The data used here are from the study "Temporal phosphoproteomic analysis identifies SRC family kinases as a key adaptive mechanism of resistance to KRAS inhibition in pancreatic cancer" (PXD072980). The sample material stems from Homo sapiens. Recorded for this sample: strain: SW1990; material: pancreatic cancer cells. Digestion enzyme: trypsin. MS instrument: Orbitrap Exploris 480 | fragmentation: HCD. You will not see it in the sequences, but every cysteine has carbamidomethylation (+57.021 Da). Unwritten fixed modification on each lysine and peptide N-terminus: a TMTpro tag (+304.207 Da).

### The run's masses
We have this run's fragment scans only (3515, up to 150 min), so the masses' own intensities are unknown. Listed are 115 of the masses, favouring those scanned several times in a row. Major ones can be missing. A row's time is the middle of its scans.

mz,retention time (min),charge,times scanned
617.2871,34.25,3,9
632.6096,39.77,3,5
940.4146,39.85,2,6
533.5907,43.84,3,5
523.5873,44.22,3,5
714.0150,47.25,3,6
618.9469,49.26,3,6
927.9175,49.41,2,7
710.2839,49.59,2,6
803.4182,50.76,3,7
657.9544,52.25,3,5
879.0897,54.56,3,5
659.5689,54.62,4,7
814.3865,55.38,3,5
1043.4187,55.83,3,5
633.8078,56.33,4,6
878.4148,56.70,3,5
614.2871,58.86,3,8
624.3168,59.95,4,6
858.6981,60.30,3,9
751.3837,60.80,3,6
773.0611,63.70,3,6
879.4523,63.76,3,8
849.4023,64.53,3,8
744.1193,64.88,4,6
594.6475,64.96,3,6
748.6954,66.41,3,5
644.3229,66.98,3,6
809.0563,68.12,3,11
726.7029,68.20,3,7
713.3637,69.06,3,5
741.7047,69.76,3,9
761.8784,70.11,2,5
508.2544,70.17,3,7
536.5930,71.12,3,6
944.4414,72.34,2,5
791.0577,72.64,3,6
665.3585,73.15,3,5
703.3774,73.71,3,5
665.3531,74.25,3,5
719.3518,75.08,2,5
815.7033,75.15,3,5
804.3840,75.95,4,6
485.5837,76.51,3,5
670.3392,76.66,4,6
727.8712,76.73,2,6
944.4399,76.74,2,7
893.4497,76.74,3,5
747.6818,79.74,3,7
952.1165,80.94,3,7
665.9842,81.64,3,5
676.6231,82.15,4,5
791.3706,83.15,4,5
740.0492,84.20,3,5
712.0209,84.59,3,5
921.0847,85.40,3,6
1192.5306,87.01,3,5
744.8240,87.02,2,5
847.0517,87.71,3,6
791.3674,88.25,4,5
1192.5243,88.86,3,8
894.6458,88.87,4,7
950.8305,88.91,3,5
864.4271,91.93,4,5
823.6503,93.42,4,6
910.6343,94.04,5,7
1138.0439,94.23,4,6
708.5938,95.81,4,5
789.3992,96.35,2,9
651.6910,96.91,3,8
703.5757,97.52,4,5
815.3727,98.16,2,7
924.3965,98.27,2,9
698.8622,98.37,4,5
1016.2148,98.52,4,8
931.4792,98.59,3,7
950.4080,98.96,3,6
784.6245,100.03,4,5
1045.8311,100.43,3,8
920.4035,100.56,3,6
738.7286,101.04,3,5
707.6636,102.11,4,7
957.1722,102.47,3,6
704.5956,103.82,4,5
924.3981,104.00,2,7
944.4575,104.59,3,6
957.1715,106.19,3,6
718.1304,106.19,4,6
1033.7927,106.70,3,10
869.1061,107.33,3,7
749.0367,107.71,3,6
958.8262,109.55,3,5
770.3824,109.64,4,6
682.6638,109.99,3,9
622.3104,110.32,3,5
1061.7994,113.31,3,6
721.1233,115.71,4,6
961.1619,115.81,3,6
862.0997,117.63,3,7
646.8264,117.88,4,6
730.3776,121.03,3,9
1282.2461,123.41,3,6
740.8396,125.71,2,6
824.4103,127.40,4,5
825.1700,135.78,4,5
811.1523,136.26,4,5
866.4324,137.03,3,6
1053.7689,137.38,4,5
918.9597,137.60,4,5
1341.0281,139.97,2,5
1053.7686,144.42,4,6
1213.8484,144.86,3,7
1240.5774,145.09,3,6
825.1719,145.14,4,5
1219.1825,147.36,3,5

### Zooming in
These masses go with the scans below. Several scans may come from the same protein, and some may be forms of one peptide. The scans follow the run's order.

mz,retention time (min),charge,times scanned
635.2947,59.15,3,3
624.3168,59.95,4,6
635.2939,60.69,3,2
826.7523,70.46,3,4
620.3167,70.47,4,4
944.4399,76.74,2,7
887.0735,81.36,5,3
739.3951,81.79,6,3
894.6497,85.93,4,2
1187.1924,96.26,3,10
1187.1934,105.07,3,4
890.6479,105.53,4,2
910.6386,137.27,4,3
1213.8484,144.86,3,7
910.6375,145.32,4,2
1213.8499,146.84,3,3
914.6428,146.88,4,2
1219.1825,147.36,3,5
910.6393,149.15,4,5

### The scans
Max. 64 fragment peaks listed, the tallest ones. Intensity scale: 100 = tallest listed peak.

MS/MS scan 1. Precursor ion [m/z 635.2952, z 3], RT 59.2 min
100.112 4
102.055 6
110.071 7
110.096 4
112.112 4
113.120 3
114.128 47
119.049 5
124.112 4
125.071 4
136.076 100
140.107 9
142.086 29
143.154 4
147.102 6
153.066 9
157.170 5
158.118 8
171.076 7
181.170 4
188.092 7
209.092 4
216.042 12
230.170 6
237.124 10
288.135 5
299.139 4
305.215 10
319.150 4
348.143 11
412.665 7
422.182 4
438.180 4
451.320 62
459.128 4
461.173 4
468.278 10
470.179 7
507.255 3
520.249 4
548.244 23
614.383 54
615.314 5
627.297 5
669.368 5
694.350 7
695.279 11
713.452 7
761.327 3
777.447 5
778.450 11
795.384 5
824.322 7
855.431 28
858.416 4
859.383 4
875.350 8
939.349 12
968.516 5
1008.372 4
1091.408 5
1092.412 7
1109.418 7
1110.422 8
Top hit: Y(ph)M(ox)EDSTYYK
Confidence: confident, 99%
Identified fragments:
ion	m/z
imm E	102.055
imm Y	136.076
imm Y(ph)	216.042
tag ion	305.215
y1	451.320
a1	520.249
b1	548.244
y2	614.383
b2	695.279
y3	777.447
b3	824.322
b4-CH4SO	875.350
b4	939.349
b5-H2O	1008.372
b6-H2O	1109.418
b6-H2O 13C	1110.422

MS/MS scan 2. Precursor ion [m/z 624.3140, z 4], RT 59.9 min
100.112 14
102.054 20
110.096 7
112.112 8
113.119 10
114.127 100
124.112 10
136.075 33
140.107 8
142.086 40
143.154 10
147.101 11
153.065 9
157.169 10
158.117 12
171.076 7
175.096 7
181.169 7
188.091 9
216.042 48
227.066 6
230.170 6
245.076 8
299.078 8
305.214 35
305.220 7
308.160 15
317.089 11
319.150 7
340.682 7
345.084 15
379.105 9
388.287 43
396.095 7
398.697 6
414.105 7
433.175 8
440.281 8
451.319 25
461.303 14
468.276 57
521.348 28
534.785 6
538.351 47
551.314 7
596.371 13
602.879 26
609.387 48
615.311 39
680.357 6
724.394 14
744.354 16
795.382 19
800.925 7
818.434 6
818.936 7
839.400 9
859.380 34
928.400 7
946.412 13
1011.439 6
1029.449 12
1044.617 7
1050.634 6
Top hit: YM(ox)EDSTY(ph)YKASK
Confidence: probable, 95%
Identified fragments:
ion	m/z
imm E	102.054
imm Y	136.075
imm Y(ph)	216.042
tag ion	305.214
a1	440.281
y1	451.319
b1	468.276
y4++	521.348
y2	538.351
b2-CH4SO	551.314
y5++	602.879
y3	609.387
b2	615.311
b3-CH4SO	680.357
y6++	724.394
b3	744.354
b4-CH4SO	795.382
y8++	818.434
y8++ 13C	818.936
int Y(ph)YK	839.400
b4	859.380
b5-H2O	928.400
b5	946.412
b6-H2O	1029.449

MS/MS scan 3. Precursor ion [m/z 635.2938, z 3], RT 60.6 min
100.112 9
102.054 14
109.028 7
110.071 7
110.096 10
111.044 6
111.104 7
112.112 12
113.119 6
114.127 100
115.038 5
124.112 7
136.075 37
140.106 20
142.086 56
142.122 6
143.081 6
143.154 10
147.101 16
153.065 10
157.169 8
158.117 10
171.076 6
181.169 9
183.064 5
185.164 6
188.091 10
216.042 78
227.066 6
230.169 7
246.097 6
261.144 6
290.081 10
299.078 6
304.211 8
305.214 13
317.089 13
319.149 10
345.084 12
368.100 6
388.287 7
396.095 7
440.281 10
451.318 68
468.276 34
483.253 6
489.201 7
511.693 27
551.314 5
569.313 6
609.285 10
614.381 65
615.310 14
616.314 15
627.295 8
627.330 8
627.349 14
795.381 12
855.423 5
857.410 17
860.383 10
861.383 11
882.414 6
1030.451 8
Relative to scan 2, this peptide measures about 590.37 Da lighter. The peaks in common include that scan's b1, b2 and y1.
Top hit: YM(ox)EDSTY(ph)YK
Confidence: confident, 98%
Identified fragments:
ion	m/z
imm E	102.054
imm Y	136.075
imm Y(ph)	216.042
tag ion	305.214
a1	440.281
y1	451.318
b1	468.276
b2-CH4SO	551.314
y2	614.381
b2	615.310
b4-CH4SO	795.381
y3	857.410
b5-CH4SO	882.414

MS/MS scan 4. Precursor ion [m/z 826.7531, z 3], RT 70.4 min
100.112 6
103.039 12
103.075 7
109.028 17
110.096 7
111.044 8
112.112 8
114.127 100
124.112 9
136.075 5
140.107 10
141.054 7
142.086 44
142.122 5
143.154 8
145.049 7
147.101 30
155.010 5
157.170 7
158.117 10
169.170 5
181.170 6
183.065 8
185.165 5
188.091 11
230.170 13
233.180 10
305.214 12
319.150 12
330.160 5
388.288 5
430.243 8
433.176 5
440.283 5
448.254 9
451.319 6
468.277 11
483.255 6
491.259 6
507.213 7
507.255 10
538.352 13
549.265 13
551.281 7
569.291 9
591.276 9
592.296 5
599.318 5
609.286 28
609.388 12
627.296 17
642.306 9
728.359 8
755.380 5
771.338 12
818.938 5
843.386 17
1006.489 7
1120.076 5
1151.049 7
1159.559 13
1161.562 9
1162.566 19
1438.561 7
Top hit: YMEDSTY(ph)YKASK
Confidence: possible, 45%
Runners-up: YMEDSTYY(ph)KASK [possible, 40%]; something else [unlikely, 15%]
Identified fragments, taking the likeliest candidate:
ion	m/z
imm Y	136.075
tag ion	305.214
a1	440.283
y1	451.319
b1	468.277
y2	538.352
b2	599.318
y3	609.388
b3	728.359
b4	843.386

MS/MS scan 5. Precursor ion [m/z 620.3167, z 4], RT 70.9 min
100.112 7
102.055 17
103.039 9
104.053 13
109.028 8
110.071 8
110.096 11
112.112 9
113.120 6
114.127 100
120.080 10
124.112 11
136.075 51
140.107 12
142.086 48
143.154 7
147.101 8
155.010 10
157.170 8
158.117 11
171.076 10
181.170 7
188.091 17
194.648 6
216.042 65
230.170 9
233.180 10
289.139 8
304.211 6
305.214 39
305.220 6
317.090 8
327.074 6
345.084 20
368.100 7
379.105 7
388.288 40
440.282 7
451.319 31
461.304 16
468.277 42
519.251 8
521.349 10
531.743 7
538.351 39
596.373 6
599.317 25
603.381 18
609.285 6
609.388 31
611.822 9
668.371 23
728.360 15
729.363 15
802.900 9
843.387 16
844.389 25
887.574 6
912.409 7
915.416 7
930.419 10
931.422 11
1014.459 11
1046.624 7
Relative to scan 2, this peptide measures about 15.99 Da lighter. The peaks in common include that scan's b1, y1, y2, y3 and y4++. Moved by the same mass: that scan's b2 to 599.317, b3 to 728.360, b4 to 843.387, b5 to 930.419.
Top hit: YMEDSTY(ph)YKASK
Confidence: likely, 65%
Runners-up: YMEDSTYY(ph)KASK [unlikely, 30%]; YMEDST(ph)YYKASK [unlikely, 5%]
Identified fragments, taking the likeliest candidate:
ion	m/z
imm E	102.055
imm M	104.053
imm Y	136.075
imm Y(ph)	216.042
tag ion	305.214
a1	440.282
y1	451.319
b1	468.277
y4++	521.349
y2	538.351
b2	599.317
y3	609.388
b3	728.360
b4	843.387
b5-H2O	912.409
b5	930.419
b5 13C	931.422
b11++	1014.459

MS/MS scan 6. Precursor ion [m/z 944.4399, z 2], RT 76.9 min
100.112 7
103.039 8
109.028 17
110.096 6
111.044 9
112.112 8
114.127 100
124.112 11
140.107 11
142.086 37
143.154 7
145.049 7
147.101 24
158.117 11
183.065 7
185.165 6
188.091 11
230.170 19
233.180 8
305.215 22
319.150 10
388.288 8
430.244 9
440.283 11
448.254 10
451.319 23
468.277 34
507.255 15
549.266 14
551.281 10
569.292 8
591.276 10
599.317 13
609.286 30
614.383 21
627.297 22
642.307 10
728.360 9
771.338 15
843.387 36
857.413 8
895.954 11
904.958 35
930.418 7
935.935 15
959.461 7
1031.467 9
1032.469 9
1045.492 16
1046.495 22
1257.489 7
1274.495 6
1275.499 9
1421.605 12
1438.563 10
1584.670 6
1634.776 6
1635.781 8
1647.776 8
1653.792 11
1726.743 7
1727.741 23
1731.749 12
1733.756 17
Compared with scan 3, the neutral mass is about 15.99 Da lighter. The peaks in common include scan 3's b1, y1, y2 and y3. Shifted by that mass: that scan's b2 to 599.317.
Top hit: YMEDSTY(ph)YK
Confidence: confident, 99%
Identified fragments:
ion	m/z
tag ion	305.215
a1	440.283
y1	451.319
b1	468.277
b2	599.317
y2	614.383
b3	728.360
b4	843.387
y3	857.413
b5	930.418
b6	1031.467
b6 13C	1032.469
y5	1045.492
b7	1274.495
b7 13C	1275.499

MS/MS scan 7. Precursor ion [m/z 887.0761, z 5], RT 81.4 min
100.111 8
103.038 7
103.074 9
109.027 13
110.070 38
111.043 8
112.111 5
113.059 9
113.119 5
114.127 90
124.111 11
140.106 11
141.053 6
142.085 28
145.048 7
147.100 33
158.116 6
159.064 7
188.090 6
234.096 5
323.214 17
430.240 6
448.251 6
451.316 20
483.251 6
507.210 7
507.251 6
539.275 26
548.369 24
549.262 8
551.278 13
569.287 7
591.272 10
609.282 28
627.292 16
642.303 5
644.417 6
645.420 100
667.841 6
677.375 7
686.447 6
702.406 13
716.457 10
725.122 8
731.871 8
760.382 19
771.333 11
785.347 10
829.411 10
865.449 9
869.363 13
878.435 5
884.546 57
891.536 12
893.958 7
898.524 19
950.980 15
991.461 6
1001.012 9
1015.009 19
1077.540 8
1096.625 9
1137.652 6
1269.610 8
Top hit: GSIDREDGSLQGPIGNQHIY(ph)QPVGKPDPAAPPK
Confidence: confident, 99%
Identified fragments:
ion	m/z
imm H	110.070
y3++	323.214
y1	451.316
b7++	539.275
y2	548.369
int PDPAAP	549.262
y3	645.420
b10++	667.841
b4	677.375
int PVGK	686.447
int GKPD	702.406
y4	716.457
b11++	731.871
b12++	760.382
b14++	865.449
y6	884.546
y12++	891.536
b15++	893.958
int PVGKPD	898.524
b16++	950.980
b17++	1015.009
b7	1077.540
y8	1096.625

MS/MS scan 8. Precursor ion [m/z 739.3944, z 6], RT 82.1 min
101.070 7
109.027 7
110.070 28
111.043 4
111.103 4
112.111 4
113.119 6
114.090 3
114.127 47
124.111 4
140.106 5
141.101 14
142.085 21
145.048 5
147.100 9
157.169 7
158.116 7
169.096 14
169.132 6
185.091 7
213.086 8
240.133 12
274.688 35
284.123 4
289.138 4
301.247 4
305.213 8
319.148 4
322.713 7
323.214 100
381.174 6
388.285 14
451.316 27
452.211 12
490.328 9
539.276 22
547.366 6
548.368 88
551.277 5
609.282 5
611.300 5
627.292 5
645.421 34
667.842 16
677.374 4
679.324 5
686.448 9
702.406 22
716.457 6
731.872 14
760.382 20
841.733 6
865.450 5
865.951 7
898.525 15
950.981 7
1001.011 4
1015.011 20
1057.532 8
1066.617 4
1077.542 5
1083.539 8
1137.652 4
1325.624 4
The same neutral mass as scan 7, at another charge. The peaks in common include scan 7's b14++, b16++, b17++, y1, y2, y3, y3++ and y4.
Top hit: GSIDREDGSLQGPIGNQHIY(ph)QPVGKPDPAAPPK
Confidence: probable, 90%
Identified fragments:
ion	m/z
imm Q	101.070
imm H	110.070
int PA-CO	141.101
int PA	169.096
int PD-CO	185.091
int PD	213.086
int PAA	240.133
y2++	274.688
int DPA	284.123
tag ion	305.213
y3++	323.214
int PDPA	381.174
y1	451.316
int PDPAA	452.211
int GK	490.328
b7++	539.276
y2	548.368
b9++	611.300
y3	645.421
b10++	667.842
b4	677.374
int PVGK	686.448
int GKPD	702.406
y4	716.457
b11++	731.872
b12++	760.382
b14++	865.450
b14++ 13C	865.951
int PVGKPD	898.525
b16++	950.981
b17++	1015.011
b7	1077.542
b18++	1083.539
b21++	1325.624

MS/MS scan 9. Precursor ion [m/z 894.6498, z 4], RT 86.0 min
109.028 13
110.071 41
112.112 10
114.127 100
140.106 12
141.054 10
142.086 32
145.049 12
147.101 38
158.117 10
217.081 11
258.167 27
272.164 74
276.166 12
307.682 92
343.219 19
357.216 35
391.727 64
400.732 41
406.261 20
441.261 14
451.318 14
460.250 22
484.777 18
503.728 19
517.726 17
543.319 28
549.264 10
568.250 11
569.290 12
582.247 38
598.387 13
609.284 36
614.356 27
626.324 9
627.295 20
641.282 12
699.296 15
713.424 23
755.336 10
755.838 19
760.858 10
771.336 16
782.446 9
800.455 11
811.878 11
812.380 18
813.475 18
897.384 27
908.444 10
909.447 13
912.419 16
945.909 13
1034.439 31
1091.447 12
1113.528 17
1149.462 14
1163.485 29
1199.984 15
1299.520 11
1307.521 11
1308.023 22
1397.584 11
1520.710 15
Top hit: THAVSVSETDDYAEIIDEEDTY(ph)TM(ox)PSTR
Confidence: possible, 50%
Runners-up: THAVSVSETDDY(ph)AEIIDEEDTYTM(ox)PSTR [unlikely, 30%]; THAVSVS(ph)ETDDYAEIIDEEDTYTM(ox)PSTR [unlikely, 5%]; something else [unlikely, 15%]
Identified fragments, taking the likeliest candidate:
ion	m/z
imm H	110.071
b2++	272.164
y2	276.166
b3++	307.682
b4++	357.216
b5-H2O++	391.727
b5++	400.732
b1	406.261
b6-H2O++	441.261
y4	460.250
b7-H2O++	484.777
b2	543.319
b3	614.356
b4	713.424
b5-H2O	782.446
b5	800.455

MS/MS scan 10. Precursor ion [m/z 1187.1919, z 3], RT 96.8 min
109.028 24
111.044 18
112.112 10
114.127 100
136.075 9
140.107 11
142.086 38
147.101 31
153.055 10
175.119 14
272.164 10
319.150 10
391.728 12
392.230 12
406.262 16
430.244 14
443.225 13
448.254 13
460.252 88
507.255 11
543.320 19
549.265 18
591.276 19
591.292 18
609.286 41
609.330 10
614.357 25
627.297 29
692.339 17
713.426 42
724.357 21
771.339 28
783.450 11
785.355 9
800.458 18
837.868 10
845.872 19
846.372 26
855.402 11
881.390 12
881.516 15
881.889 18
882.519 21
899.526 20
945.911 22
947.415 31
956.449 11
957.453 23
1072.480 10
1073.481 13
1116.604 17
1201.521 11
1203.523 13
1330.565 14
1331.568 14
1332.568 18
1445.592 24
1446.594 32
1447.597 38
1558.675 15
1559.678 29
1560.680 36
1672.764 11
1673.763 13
Top hit: THAVSVSETDDY(ph)AEIIDEEDTYTMPSTR
Confidence: likely, 70%
Runners-up: THAVSVS(ph)ETDDYAEIIDEEDTYTMPSTR [unlikely, 10%]; THAVSVSET(ph)DDYAEIIDEEDTYTMPSTR [unlikely, 10%]
Identified fragments, taking the likeliest candidate:
ion	m/z
imm Y	136.075
y1	175.119
b2++	272.164
b5-H2O++	391.728
b5-H2O++ 13C	392.230
b1	406.262
y4-NH3	443.225
y4	460.252
b2	543.320
y5	591.292
b3	614.357
y6	692.339
b4	713.426
b5	800.458
y7	855.402
b6-H2O	881.516
b6	899.526
y8	956.449

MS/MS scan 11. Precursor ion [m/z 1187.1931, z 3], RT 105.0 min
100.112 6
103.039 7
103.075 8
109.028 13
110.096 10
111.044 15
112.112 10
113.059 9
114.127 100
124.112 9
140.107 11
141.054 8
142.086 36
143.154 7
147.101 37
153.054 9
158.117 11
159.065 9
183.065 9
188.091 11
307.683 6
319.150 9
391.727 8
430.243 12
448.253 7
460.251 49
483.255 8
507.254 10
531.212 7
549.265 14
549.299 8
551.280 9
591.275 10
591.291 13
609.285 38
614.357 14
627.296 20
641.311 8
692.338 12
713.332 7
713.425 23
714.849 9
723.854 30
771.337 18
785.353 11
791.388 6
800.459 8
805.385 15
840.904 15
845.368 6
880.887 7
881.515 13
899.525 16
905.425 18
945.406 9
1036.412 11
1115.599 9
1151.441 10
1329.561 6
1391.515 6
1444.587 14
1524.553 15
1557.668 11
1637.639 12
Top hit: THAVSVSETDDYAEIIDEEDTY(ph)TMPSTR
Confidence: confident, 99%
Identified fragments:
ion	m/z
b3++	307.683
b5-H2O++	391.727
y4	460.251
b8-H2O++	549.299
y5	591.291
b3	614.357
y6	692.338
b4	713.425
b11-H2O++	714.849
b11++	723.854
b5	800.459
b12++	805.385
b13++	840.904
b6-H2O	881.515
b6	899.525
b14++	905.425
y8	1036.412
b8	1115.599
y9	1151.441
y11-H2O	1391.515
y12	1524.553
y13	1637.639

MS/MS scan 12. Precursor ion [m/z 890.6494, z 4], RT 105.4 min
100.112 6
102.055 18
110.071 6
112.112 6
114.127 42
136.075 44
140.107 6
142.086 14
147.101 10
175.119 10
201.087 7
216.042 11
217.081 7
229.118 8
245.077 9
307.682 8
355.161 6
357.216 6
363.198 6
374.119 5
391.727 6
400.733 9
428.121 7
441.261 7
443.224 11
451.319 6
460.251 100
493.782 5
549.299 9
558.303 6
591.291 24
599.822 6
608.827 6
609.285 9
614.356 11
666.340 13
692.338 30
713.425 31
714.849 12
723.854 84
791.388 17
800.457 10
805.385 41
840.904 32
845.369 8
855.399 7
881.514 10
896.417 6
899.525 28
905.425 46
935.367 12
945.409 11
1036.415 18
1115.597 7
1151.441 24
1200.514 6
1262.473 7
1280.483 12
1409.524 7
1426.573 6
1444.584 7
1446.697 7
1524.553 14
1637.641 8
The same neutral mass as scan 11, in a different charge state and at about the same time. Shared peaks include that scan's b14++, y4, y5, y6, y8, y9, y12 and y13.
Top hit: THAVSVSETDDYAEIIDEEDTY(ph)TMPSTR
Confidence: confident, 99%
Identified fragments:
ion	m/z
imm E	102.055
imm H	110.071
imm Y	136.075
y1	175.119
int AE	201.087
imm Y(ph)	216.042
int SE	217.081
int ID	229.118
int DE	245.077
b3++	307.682
b4++	357.216
y3	363.198
int DEE	374.119
b5-H2O++	391.727
b5++	400.733
b6-H2O++	441.261
y4-NH3	443.224
y4	460.251
b7++	493.782
b8-H2O++	549.299
b8++	558.303
y5	591.291
b9-H2O++	599.822
b9++	608.827
b3	614.356
b10++	666.340
y6	692.338
b4	713.425
b11-H2O++	714.849
b11++	723.854
b5	800.457
b12++	805.385
b13++	840.904
b6-H2O	881.514
b14-H2O++	896.417
b6	899.525
b14++	905.425
y7	935.367
y8	1036.415
b8	1115.597
y9	1151.441
y10-H2O	1262.473
y10	1280.483
y11	1409.524
b11	1446.697
y12	1524.553
y13	1637.641

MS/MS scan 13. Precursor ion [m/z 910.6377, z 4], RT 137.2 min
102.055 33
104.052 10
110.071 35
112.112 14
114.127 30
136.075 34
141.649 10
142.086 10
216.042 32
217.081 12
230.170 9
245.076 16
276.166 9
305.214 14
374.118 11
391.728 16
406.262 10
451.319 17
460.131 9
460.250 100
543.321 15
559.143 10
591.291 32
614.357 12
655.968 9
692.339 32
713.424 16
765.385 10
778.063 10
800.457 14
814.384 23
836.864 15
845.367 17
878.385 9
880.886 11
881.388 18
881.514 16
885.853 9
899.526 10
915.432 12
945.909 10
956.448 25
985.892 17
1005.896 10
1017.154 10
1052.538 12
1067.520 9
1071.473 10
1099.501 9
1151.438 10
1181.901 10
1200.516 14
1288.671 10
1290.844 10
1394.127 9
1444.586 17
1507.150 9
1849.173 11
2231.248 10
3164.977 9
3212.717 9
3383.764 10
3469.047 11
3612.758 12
Top hit: THAVSVS(ph)ETDDY(ph)AEIIDEEDTYTMPSTR
Confidence: possible, 45%
Runners-up: THAVSVSET(ph)DDY(ph)AEIIDEEDTYTMPSTR [possible, 45%]; THAVSVS(ph)ET(ph)DDYAEIIDEEDTYTMPSTR [unlikely, 5%]
Identified fragments, taking the likeliest candidate:
ion	m/z
imm E	102.055
imm M	104.052
imm H	110.071
imm Y	136.075
imm Y(ph)	216.042
int TD	217.081
int DE	245.076
y2	276.166
tag ion	305.214
int DEE	374.118
b5-H2O++	391.728
b1	406.262
y4	460.250
b2	543.321
int DY(ph)AE	559.143
y5	591.291
b3	614.357
y6	692.339
b4	713.424
b5	800.457
b6-H2O	881.514
b6	899.526
y8	956.448
y9	1071.473
y10	1200.516
y12	1444.586

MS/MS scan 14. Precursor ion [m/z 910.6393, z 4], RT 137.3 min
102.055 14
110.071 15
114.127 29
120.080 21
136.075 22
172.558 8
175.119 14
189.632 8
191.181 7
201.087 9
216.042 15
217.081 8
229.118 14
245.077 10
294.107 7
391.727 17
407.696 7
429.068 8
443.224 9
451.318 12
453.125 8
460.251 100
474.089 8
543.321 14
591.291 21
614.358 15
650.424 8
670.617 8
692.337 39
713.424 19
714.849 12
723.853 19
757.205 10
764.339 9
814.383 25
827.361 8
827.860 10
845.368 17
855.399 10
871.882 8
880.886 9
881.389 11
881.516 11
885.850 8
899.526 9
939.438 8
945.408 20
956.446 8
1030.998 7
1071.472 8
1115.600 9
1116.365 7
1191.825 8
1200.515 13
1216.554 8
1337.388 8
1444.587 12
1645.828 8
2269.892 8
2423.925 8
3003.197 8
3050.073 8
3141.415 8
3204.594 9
Relative to scan 12, this peptide measures about 79.96 Da heavier. Shared peaks include that scan's b3, b4, b6, b8, y1, y4, y5 and y6.
Top hit: THAVSVSET(ph)DDY(ph)AEIIDEEDTYTMPSTR
Confidence: probable, 85%
Runners-up: THAVS(ph)VSETDDY(ph)AEIIDEEDTYTMPSTR [unlikely, 5%]; THAVSVS(ph)ETDDY(ph)AEIIDEEDTYTMPSTR [unlikely, 5%]
Identified fragments, taking the likeliest candidate:
ion	m/z
imm E	102.055
imm H	110.071
imm Y	136.075
y1	175.119
int AE	201.087
imm Y(ph)	216.042
int SE	217.081
int ID	229.118
int DE	245.077
b5-H2O++	391.727
y4-NH3	443.224
y4	460.251
int DDY(ph)	474.089
b2	543.321
y5	591.291
b3	614.358
y6	692.337
b4	713.424
b11-H3PO4++	714.849
y14-NH3++	827.361
y14-NH3++ 13C	827.860
y7	855.399
b13-H3PO4++	871.882
b6-H2O	881.516
b6	899.526
y8	956.446
y9	1071.472
b8	1115.600
y10	1200.515
y12	1444.587

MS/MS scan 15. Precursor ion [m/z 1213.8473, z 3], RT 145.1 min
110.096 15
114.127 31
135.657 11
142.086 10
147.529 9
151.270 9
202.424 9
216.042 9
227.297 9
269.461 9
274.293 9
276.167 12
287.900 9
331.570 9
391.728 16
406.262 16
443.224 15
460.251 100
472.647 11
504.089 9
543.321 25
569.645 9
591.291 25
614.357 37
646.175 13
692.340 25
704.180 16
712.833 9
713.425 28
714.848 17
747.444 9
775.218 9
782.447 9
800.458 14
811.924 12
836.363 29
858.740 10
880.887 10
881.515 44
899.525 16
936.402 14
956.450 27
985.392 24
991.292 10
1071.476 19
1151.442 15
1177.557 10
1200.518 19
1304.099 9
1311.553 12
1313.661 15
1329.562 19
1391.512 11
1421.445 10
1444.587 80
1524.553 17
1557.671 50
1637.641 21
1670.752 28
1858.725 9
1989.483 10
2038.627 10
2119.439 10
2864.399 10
Same neutral mass as scan 14, in a different charge state, but 8 min later. A modification may sit on another residue here, which would move the fragments between the two sites. Shared peaks include that scan's b6, y4, y5, y6, y8, y9, y10 and y12.
Top hit: THAVSVS(ph)ETDDY(ph)AEIIDEEDTYTMPSTR
Confidence: likely, 80%
Runners-up: THAVSVSET(ph)DDY(ph)AEIIDEEDTYTMPSTR [unlikely, 20%]
Identified fragments, taking the likeliest candidate:
ion	m/z
imm Y(ph)	216.042
y2	276.167
b5-H2O++	391.728
b1	406.262
y4-NH3	443.224
y4	460.251
b2	543.321
y5	591.291
b3	614.357
y6	692.340
b4	713.425
b11-H3PO4++	714.848
b5-H2O	782.447
b5	800.458
b12-H3PO4++	836.363
b6-H2O	881.515
b6	899.525
b14-H3PO4++	936.402
y8	956.450
b14++	985.392
y9	1071.476
b8-H2O	1177.557
y10	1200.518
y11-H2O	1311.553
b10-H3PO4	1313.661
y11	1329.562
y12	1444.587
y13	1557.671
y14	1670.752

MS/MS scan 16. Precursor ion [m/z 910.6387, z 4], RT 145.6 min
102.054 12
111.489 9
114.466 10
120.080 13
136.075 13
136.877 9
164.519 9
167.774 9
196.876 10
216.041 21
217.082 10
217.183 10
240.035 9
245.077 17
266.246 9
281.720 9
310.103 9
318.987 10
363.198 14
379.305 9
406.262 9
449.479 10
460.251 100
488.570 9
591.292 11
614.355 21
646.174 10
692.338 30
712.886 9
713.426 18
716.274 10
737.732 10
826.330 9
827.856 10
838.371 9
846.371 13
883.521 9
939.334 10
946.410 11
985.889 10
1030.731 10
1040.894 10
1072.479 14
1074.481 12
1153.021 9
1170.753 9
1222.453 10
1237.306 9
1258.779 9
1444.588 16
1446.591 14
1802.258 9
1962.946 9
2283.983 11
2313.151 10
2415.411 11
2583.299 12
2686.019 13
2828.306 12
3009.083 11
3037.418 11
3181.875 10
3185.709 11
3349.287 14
Top hit: THAVS(ph)VSETDDY(ph)AEIIDEEDTYTMPSTR
Confidence: unlikely, 30%
Runners-up: THAVSVSET(ph)DDY(ph)AEIIDEEDTYTMPSTR [unlikely, 25%]; THAVSVS(ph)ETDDY(ph)AEIIDEEDTYTMPSTR [unlikely, 20%]; something else [unlikely, 25%]
Identified fragments, taking the likeliest candidate:
ion	m/z
imm E	102.054
imm Y	136.075
imm Y(ph)	216.041
y3	363.198
b1	406.262
y4	460.251
y5	591.292
b3	614.355
y6	692.338
b4	713.426
y7-NH3	838.371
y12	1444.588

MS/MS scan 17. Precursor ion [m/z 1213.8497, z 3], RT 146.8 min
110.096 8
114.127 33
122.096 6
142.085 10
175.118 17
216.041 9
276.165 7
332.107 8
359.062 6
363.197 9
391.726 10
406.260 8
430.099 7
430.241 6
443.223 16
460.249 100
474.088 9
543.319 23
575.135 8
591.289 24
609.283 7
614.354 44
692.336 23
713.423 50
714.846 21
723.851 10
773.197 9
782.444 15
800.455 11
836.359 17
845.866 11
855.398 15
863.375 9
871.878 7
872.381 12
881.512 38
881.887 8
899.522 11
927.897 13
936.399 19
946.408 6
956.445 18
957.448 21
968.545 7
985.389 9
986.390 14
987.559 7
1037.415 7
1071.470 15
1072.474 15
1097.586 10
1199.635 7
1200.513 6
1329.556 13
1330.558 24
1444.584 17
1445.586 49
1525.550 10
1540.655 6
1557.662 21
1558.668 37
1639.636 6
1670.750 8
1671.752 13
The same neutral mass as scan 14, in a different charge state, but 10 min later. A modification may sit on another residue here, which would move the fragments between the two sites. Recurring here: scan 14's y4, y5, y6, y7, y8, y9, y10 and y12.
Top hit: THAVSVS(ph)ETDDY(ph)AEIIDEEDTYTMPSTR
Confidence: possible, 60%
Runners-up: THAVSVSET(ph)DDY(ph)AEIIDEEDTYTMPSTR [unlikely, 35%]
Identified fragments, taking the likeliest candidate:
ion	m/z
y1	175.118
imm Y(ph)	216.041
y2	276.165
int TDD	332.107
int DY(ph)	359.062
y3	363.197
b5-H2O++	391.726
b1	406.260
int DY(ph)A	430.099
y4-NH3	443.223
y4	460.249
int DDY(ph)	474.088
b2	543.319
int TDDY(ph)	575.135
y5	591.289
b3	614.354
y6	692.336
b4	713.423
b11-H3PO4++	714.846
b5-H2O	782.444
b5	800.455
b12-H3PO4++	836.359
y7	855.398
b13-H3PO4++	871.878
b13-H3PO4++ 13C	872.381
b6-H2O	881.512
b6	899.522
b14-H3PO4++	936.399
y8	956.445
y8 13C	957.448
b7-H3PO4	968.545
b14++	985.389
y9	1071.470
y9 13C	1072.474
b8-H3PO4	1097.586
y10	1200.513
y11	1329.556
y12	1444.584
y13	1557.662
y13 13C	1558.668
y14	1670.750
y14 13C	1671.752

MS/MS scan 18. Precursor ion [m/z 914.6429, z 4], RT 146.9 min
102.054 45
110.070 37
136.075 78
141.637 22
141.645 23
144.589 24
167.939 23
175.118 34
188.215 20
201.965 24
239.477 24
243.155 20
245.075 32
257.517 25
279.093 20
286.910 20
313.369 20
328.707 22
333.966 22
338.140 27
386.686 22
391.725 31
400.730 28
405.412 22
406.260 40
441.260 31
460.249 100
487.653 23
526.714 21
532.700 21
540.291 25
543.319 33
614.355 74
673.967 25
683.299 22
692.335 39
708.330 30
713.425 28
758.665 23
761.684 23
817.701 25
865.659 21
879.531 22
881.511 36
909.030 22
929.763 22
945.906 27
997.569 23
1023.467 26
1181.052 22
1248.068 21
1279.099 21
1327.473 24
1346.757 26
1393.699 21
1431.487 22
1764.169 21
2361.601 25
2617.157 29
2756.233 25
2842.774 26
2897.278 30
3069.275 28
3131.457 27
Top hit: THAVSVSETDDY(ph)AEIIDEEDTY(ph)TM(ox)PSTR
Confidence: unlikely, 30%
Runners-up: THAVS(ph)VSETDDYAEIIDEEDTY(ph)TM(ox)PSTR [unlikely, 30%]; THAVS(ph)VSETDDY(ph)AEIIDEEDTYTM(ox)PSTR [unlikely, 15%]; something else [unlikely, 25%]
Identified fragments, taking the likeliest candidate:
ion	m/z
imm E	102.054
imm H	110.070
imm Y	136.075
y1	175.118
b5-H2O++	391.725
b5++	400.730
b1	406.260
b6-H2O++	441.260
y4	460.249
b2	543.319
b3	614.355
y6	708.330
b4	713.425
b6-H2O	881.511

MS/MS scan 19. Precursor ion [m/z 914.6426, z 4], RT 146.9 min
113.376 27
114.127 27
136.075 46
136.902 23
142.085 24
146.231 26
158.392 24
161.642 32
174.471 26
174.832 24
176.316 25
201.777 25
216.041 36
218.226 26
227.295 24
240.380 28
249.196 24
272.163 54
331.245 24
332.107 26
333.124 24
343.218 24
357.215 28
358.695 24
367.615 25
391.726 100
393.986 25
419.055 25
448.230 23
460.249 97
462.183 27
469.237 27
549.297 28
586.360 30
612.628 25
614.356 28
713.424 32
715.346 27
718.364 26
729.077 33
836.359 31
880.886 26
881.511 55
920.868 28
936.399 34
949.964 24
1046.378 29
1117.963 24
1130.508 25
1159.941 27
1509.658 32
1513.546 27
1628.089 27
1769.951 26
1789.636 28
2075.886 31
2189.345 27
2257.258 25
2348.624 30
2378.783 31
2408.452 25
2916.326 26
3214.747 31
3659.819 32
Relative to scan 14, the neutral mass is about 16.01 Da heavier. The peaks in common include scan 14's b3, b4 and y4.
Top hit: THAVS(ph)VSETDDY(ph)AEIIDEEDTYTM(ox)PSTR
Confidence: possible, 60%
Runners-up: THAVS(ph)VSET(ph)DDYAEIIDEEDTYTM(ox)PSTR [unlikely, 20%]; something else [unlikely, 20%]
Identified fragments, taking the likeliest candidate:
ion	m/z
imm Y	136.075
imm Y(ph)	216.041
b2++	272.163
int TDD	332.107
b4++	357.215
b5-H3PO4++	391.726
y4	460.249
b8-H3PO4++	549.297
a3	586.360
b3	614.356
b4	713.424
b12-H3PO4++	836.359
b6-H3PO4	881.511
b13++	920.868
b14-H3PO4++	936.399
y13-CH4SO	1509.658

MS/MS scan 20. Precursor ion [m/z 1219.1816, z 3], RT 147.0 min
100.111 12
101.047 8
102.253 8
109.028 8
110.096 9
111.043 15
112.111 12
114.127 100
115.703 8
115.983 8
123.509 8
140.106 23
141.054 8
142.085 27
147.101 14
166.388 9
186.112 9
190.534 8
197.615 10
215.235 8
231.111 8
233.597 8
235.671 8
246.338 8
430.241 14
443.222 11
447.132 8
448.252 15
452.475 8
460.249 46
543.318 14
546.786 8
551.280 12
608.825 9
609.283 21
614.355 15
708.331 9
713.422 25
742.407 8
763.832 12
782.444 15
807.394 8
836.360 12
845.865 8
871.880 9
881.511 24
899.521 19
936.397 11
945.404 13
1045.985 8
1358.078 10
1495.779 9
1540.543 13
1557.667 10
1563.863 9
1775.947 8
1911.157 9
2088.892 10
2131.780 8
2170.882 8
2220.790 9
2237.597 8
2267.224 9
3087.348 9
Compared with scan 14, this peptide measures about 15.99 Da heavier. The peaks in common include that scan's b2, b3, b4, b6 and y4. Moved by the same mass: scan 14's y6 to 708.331.
Top hit: THAVSVSETDDY(ph)AEIIDEEDTY(ph)TM(ox)PSTR
Confidence: likely, 70%
Runners-up: THAVSVSET(ph)DDY(ph)AEIIDEEDTYTM(ox)PSTR [unlikely, 5%]; THAVSVS(ph)ETDDY(ph)AEIIDEEDTYTM(ox)PSTR [unlikely, 5%]; something else [unlikely, 20%]
Identified fragments, taking the likeliest candidate:
ion	m/z
y4-NH3	443.222
y4	460.249
b2	543.318
b9++	608.825
b3	614.355
y6	708.331
b4	713.422
b5-H2O	782.444
b12-H2O++	836.360
b13-H2O++	871.880
b6-H2O	881.511
b6	899.521
b14-H2O++	936.397
b14++	945.404
y12	1540.543

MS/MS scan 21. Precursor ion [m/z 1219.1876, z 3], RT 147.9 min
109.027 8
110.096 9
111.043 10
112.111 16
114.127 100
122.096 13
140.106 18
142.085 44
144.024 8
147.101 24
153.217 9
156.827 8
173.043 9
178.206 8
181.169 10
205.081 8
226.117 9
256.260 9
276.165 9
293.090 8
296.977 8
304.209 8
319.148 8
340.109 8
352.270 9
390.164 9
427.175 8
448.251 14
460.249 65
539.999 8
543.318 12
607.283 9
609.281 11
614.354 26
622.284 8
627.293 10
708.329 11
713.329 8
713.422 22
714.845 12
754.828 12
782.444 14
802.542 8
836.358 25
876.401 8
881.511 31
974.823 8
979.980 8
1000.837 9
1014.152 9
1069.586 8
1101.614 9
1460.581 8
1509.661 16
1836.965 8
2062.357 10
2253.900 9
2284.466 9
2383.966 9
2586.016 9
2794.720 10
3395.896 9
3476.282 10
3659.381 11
Top hit: THAVS(ph)VSETDDY(ph)AEIIDEEDTYTM(ox)PSTR
Confidence: unlikely, 35%
Runners-up: THAVSVS(ph)ETDDY(ph)AEIIDEEDTYTM(ox)PSTR [unlikely, 20%]; THAVSVSET(ph)DDY(ph)AEIIDEEDTYTM(ox)PSTR [unlikely, 20%]; something else [unlikely, 25%]
Identified fragments, taking the likeliest candidate:
ion	m/z
y2	276.165
y4	460.249
b2	543.318
y5	607.283
b3	614.354
y6	708.329
b4	713.422
b11-H3PO4++	714.845
b11-H2O++	754.828
b5-H3PO4	782.444
b12-H3PO4++	836.358
b6-H3PO4	881.511
y12	1460.581
y13-CH4SO	1509.661

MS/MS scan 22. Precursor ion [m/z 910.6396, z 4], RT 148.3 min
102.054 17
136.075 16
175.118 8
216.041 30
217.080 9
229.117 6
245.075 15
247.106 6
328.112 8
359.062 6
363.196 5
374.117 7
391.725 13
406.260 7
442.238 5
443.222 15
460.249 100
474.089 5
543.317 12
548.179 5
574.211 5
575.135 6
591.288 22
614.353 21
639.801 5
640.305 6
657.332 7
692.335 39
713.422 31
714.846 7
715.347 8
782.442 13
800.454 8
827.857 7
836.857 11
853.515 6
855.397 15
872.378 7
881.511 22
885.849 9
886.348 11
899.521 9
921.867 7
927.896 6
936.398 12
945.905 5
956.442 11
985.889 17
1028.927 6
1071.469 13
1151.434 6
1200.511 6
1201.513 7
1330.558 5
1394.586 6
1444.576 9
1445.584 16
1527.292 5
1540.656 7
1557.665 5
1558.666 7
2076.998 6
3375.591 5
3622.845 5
Same precursor as scan 14, but 11 min later. A modification may sit on another residue here, which would move the fragments between the two sites. Shared peaks include scan 14's y4, y5, y6, y7, y8, y9, y10 and y12.
Top hit: THAVSVS(ph)ETDDY(ph)AEIIDEEDTYTMPSTR
Confidence: possible, 55%
Runners-up: THAVSVSET(ph)DDY(ph)AEIIDEEDTYTMPSTR [possible, 40%]
Identified fragments, taking the likeliest candidate:
ion	m/z
imm E	102.054
imm Y	136.075
y1	175.118
imm Y(ph)	216.041
int TD	217.080
int ID	229.117
int DE	245.075
int DY(ph)	359.062
y3	363.196
int DEE	374.117
b5-H2O++	391.725
b1	406.260
y4-H2O	442.238
y4-NH3	443.222
y4	460.249
int DDY(ph)	474.089
b2	543.317
int TDDY(ph)	575.135
y5	591.288
b3	614.353
b9-H2O++	639.801
b9-H2O++ 13C	640.305
b10-H3PO4++	657.332
y6	692.335
b4	713.422
b11-H3PO4++	714.846
b11-H3PO4++ 13C	715.347
b5-H2O	782.442
b5	800.454
y7	855.397
b6-H2O	881.511
b6	899.521
b14-H3PO4++	936.398
y8	956.442
y9	1071.469
y10	1200.511
y10 13C	1201.513
y12	1444.576
y12 13C	1445.584
y13	1557.665
y13 13C	1558.666

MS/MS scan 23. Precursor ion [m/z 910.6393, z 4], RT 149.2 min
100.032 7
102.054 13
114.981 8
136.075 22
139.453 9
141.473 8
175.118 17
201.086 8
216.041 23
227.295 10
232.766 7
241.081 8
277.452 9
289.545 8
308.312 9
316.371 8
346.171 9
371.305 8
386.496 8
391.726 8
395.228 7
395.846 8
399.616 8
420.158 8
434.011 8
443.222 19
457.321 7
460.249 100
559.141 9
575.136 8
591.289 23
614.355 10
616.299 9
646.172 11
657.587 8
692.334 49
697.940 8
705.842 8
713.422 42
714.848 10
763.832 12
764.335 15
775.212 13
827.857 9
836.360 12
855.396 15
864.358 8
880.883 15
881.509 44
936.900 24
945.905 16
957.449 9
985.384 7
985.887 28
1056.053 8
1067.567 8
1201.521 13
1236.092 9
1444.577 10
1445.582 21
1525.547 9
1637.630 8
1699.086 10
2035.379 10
Same precursor as scan 14, but 12 min later. A modification may sit on another residue here, which would move the fragments between the two sites. Recurring here: scan 14's b3, b4, y1, y4, y5, y6, y7 and y12.
Top hit: THAVS(ph)VSETDDY(ph)AEIIDEEDTYTMPSTR
Confidence: likely, 75%
Runners-up: THAVSVS(ph)ETDDY(ph)AEIIDEEDTYTMPSTR [unlikely, 5%]; THAVSVSET(ph)DDY(ph)AEIIDEEDTYTMPSTR [unlikely, 5%]
Identified fragments, taking the likeliest candidate:
ion	m/z
imm E	102.054
imm Y	136.075
y1	175.118
int AE	201.086
imm Y(ph)	216.041
y3-NH3	346.171
b5-H3PO4++	391.726
y4-NH3	443.222
y4	460.249
int DY(ph)AE	559.141
int TDDY(ph)	575.136
y5	591.289
b3	614.355
y6	692.334
b4	713.422
b11-H3PO4++	714.848
b11++	763.832
b11++ 13C	764.335
b12-H3PO4++	836.360
y7	855.396
b6-H3PO4	881.509
b14++	985.384
y12	1444.577

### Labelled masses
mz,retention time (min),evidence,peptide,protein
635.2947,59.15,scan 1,Y(ph)M(ox)EDSTYYK,PTK2
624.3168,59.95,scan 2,YM(ox)EDSTY(ph)YKASK,PTK2
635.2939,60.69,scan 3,YM(ox)EDSTY(ph)YK,PTK2
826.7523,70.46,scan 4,YMEDSTY(ph)YKASK (only a guess),"PTK2, if the peptide is right"
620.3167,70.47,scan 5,YMEDSTY(ph)YKASK (site uncertain),PTK2
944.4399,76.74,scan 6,YMEDSTY(ph)YK,PTK2
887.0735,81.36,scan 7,GSIDREDGSLQGPIGNQHIY(ph)QPVGKPDPAAPPK,PTK2
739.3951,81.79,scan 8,GSIDREDGSLQGPIGNQHIY(ph)QPVGKPDPAAPPK,PTK2
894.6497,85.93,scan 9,THAVSVSETDDYAEIIDEEDTY(ph)TM(ox)PSTR (site uncertain),PTK2
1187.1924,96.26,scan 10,THAVSVSETDDY(ph)AEIIDEEDTYTMPSTR (site uncertain),PTK2
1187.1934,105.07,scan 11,THAVSVSETDDYAEIIDEEDTY(ph)TMPSTR,PTK2
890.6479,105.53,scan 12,THAVSVSETDDYAEIIDEEDTY(ph)TMPSTR,PTK2
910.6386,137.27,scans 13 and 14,THAVSVSET(ph)DDY(ph)AEIIDEEDTYTMPSTR (site uncertain),PTK2
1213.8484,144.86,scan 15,THAVSVS(ph)ETDDY(ph)AEIIDEEDTYTMPSTR (site uncertain),PTK2
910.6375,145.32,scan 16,THAVS(ph)VSETDDY(ph)AEIIDEEDTYTMPSTR (only a guess),"PTK2, if the peptide is right"
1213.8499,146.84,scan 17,THAVSVS(ph)ETDDY(ph)AEIIDEEDTYTMPSTR (site uncertain),PTK2
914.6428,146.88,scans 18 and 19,THAVS(ph)VSETDDY(ph)AEIIDEEDTYTM(ox)PSTR (uncertain),"PTK2, if the peptide is right"
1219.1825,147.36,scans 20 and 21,THAVSVSETDDY(ph)AEIIDEEDTY(ph)TM(ox)PSTR (uncertain),"PTK2, if the peptide is right"
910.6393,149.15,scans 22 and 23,THAVS(ph)VSETDDY(ph)AEIIDEEDTYTMPSTR (site uncertain),PTK2

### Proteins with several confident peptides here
- Scans 1, 2, 3, 5, 6, 7, 8, 9, 10, 11, 12, 13, 14, 15, 17, 22 and 23: 4 peptides of Focal adhesion kinase 1 (PTK2, Q05397). These scans cover residues 386-413, 570-581 and 842-874 of its 1052 residues. Scans 4, 16, 18, 19, 20 and 21 may belong here too.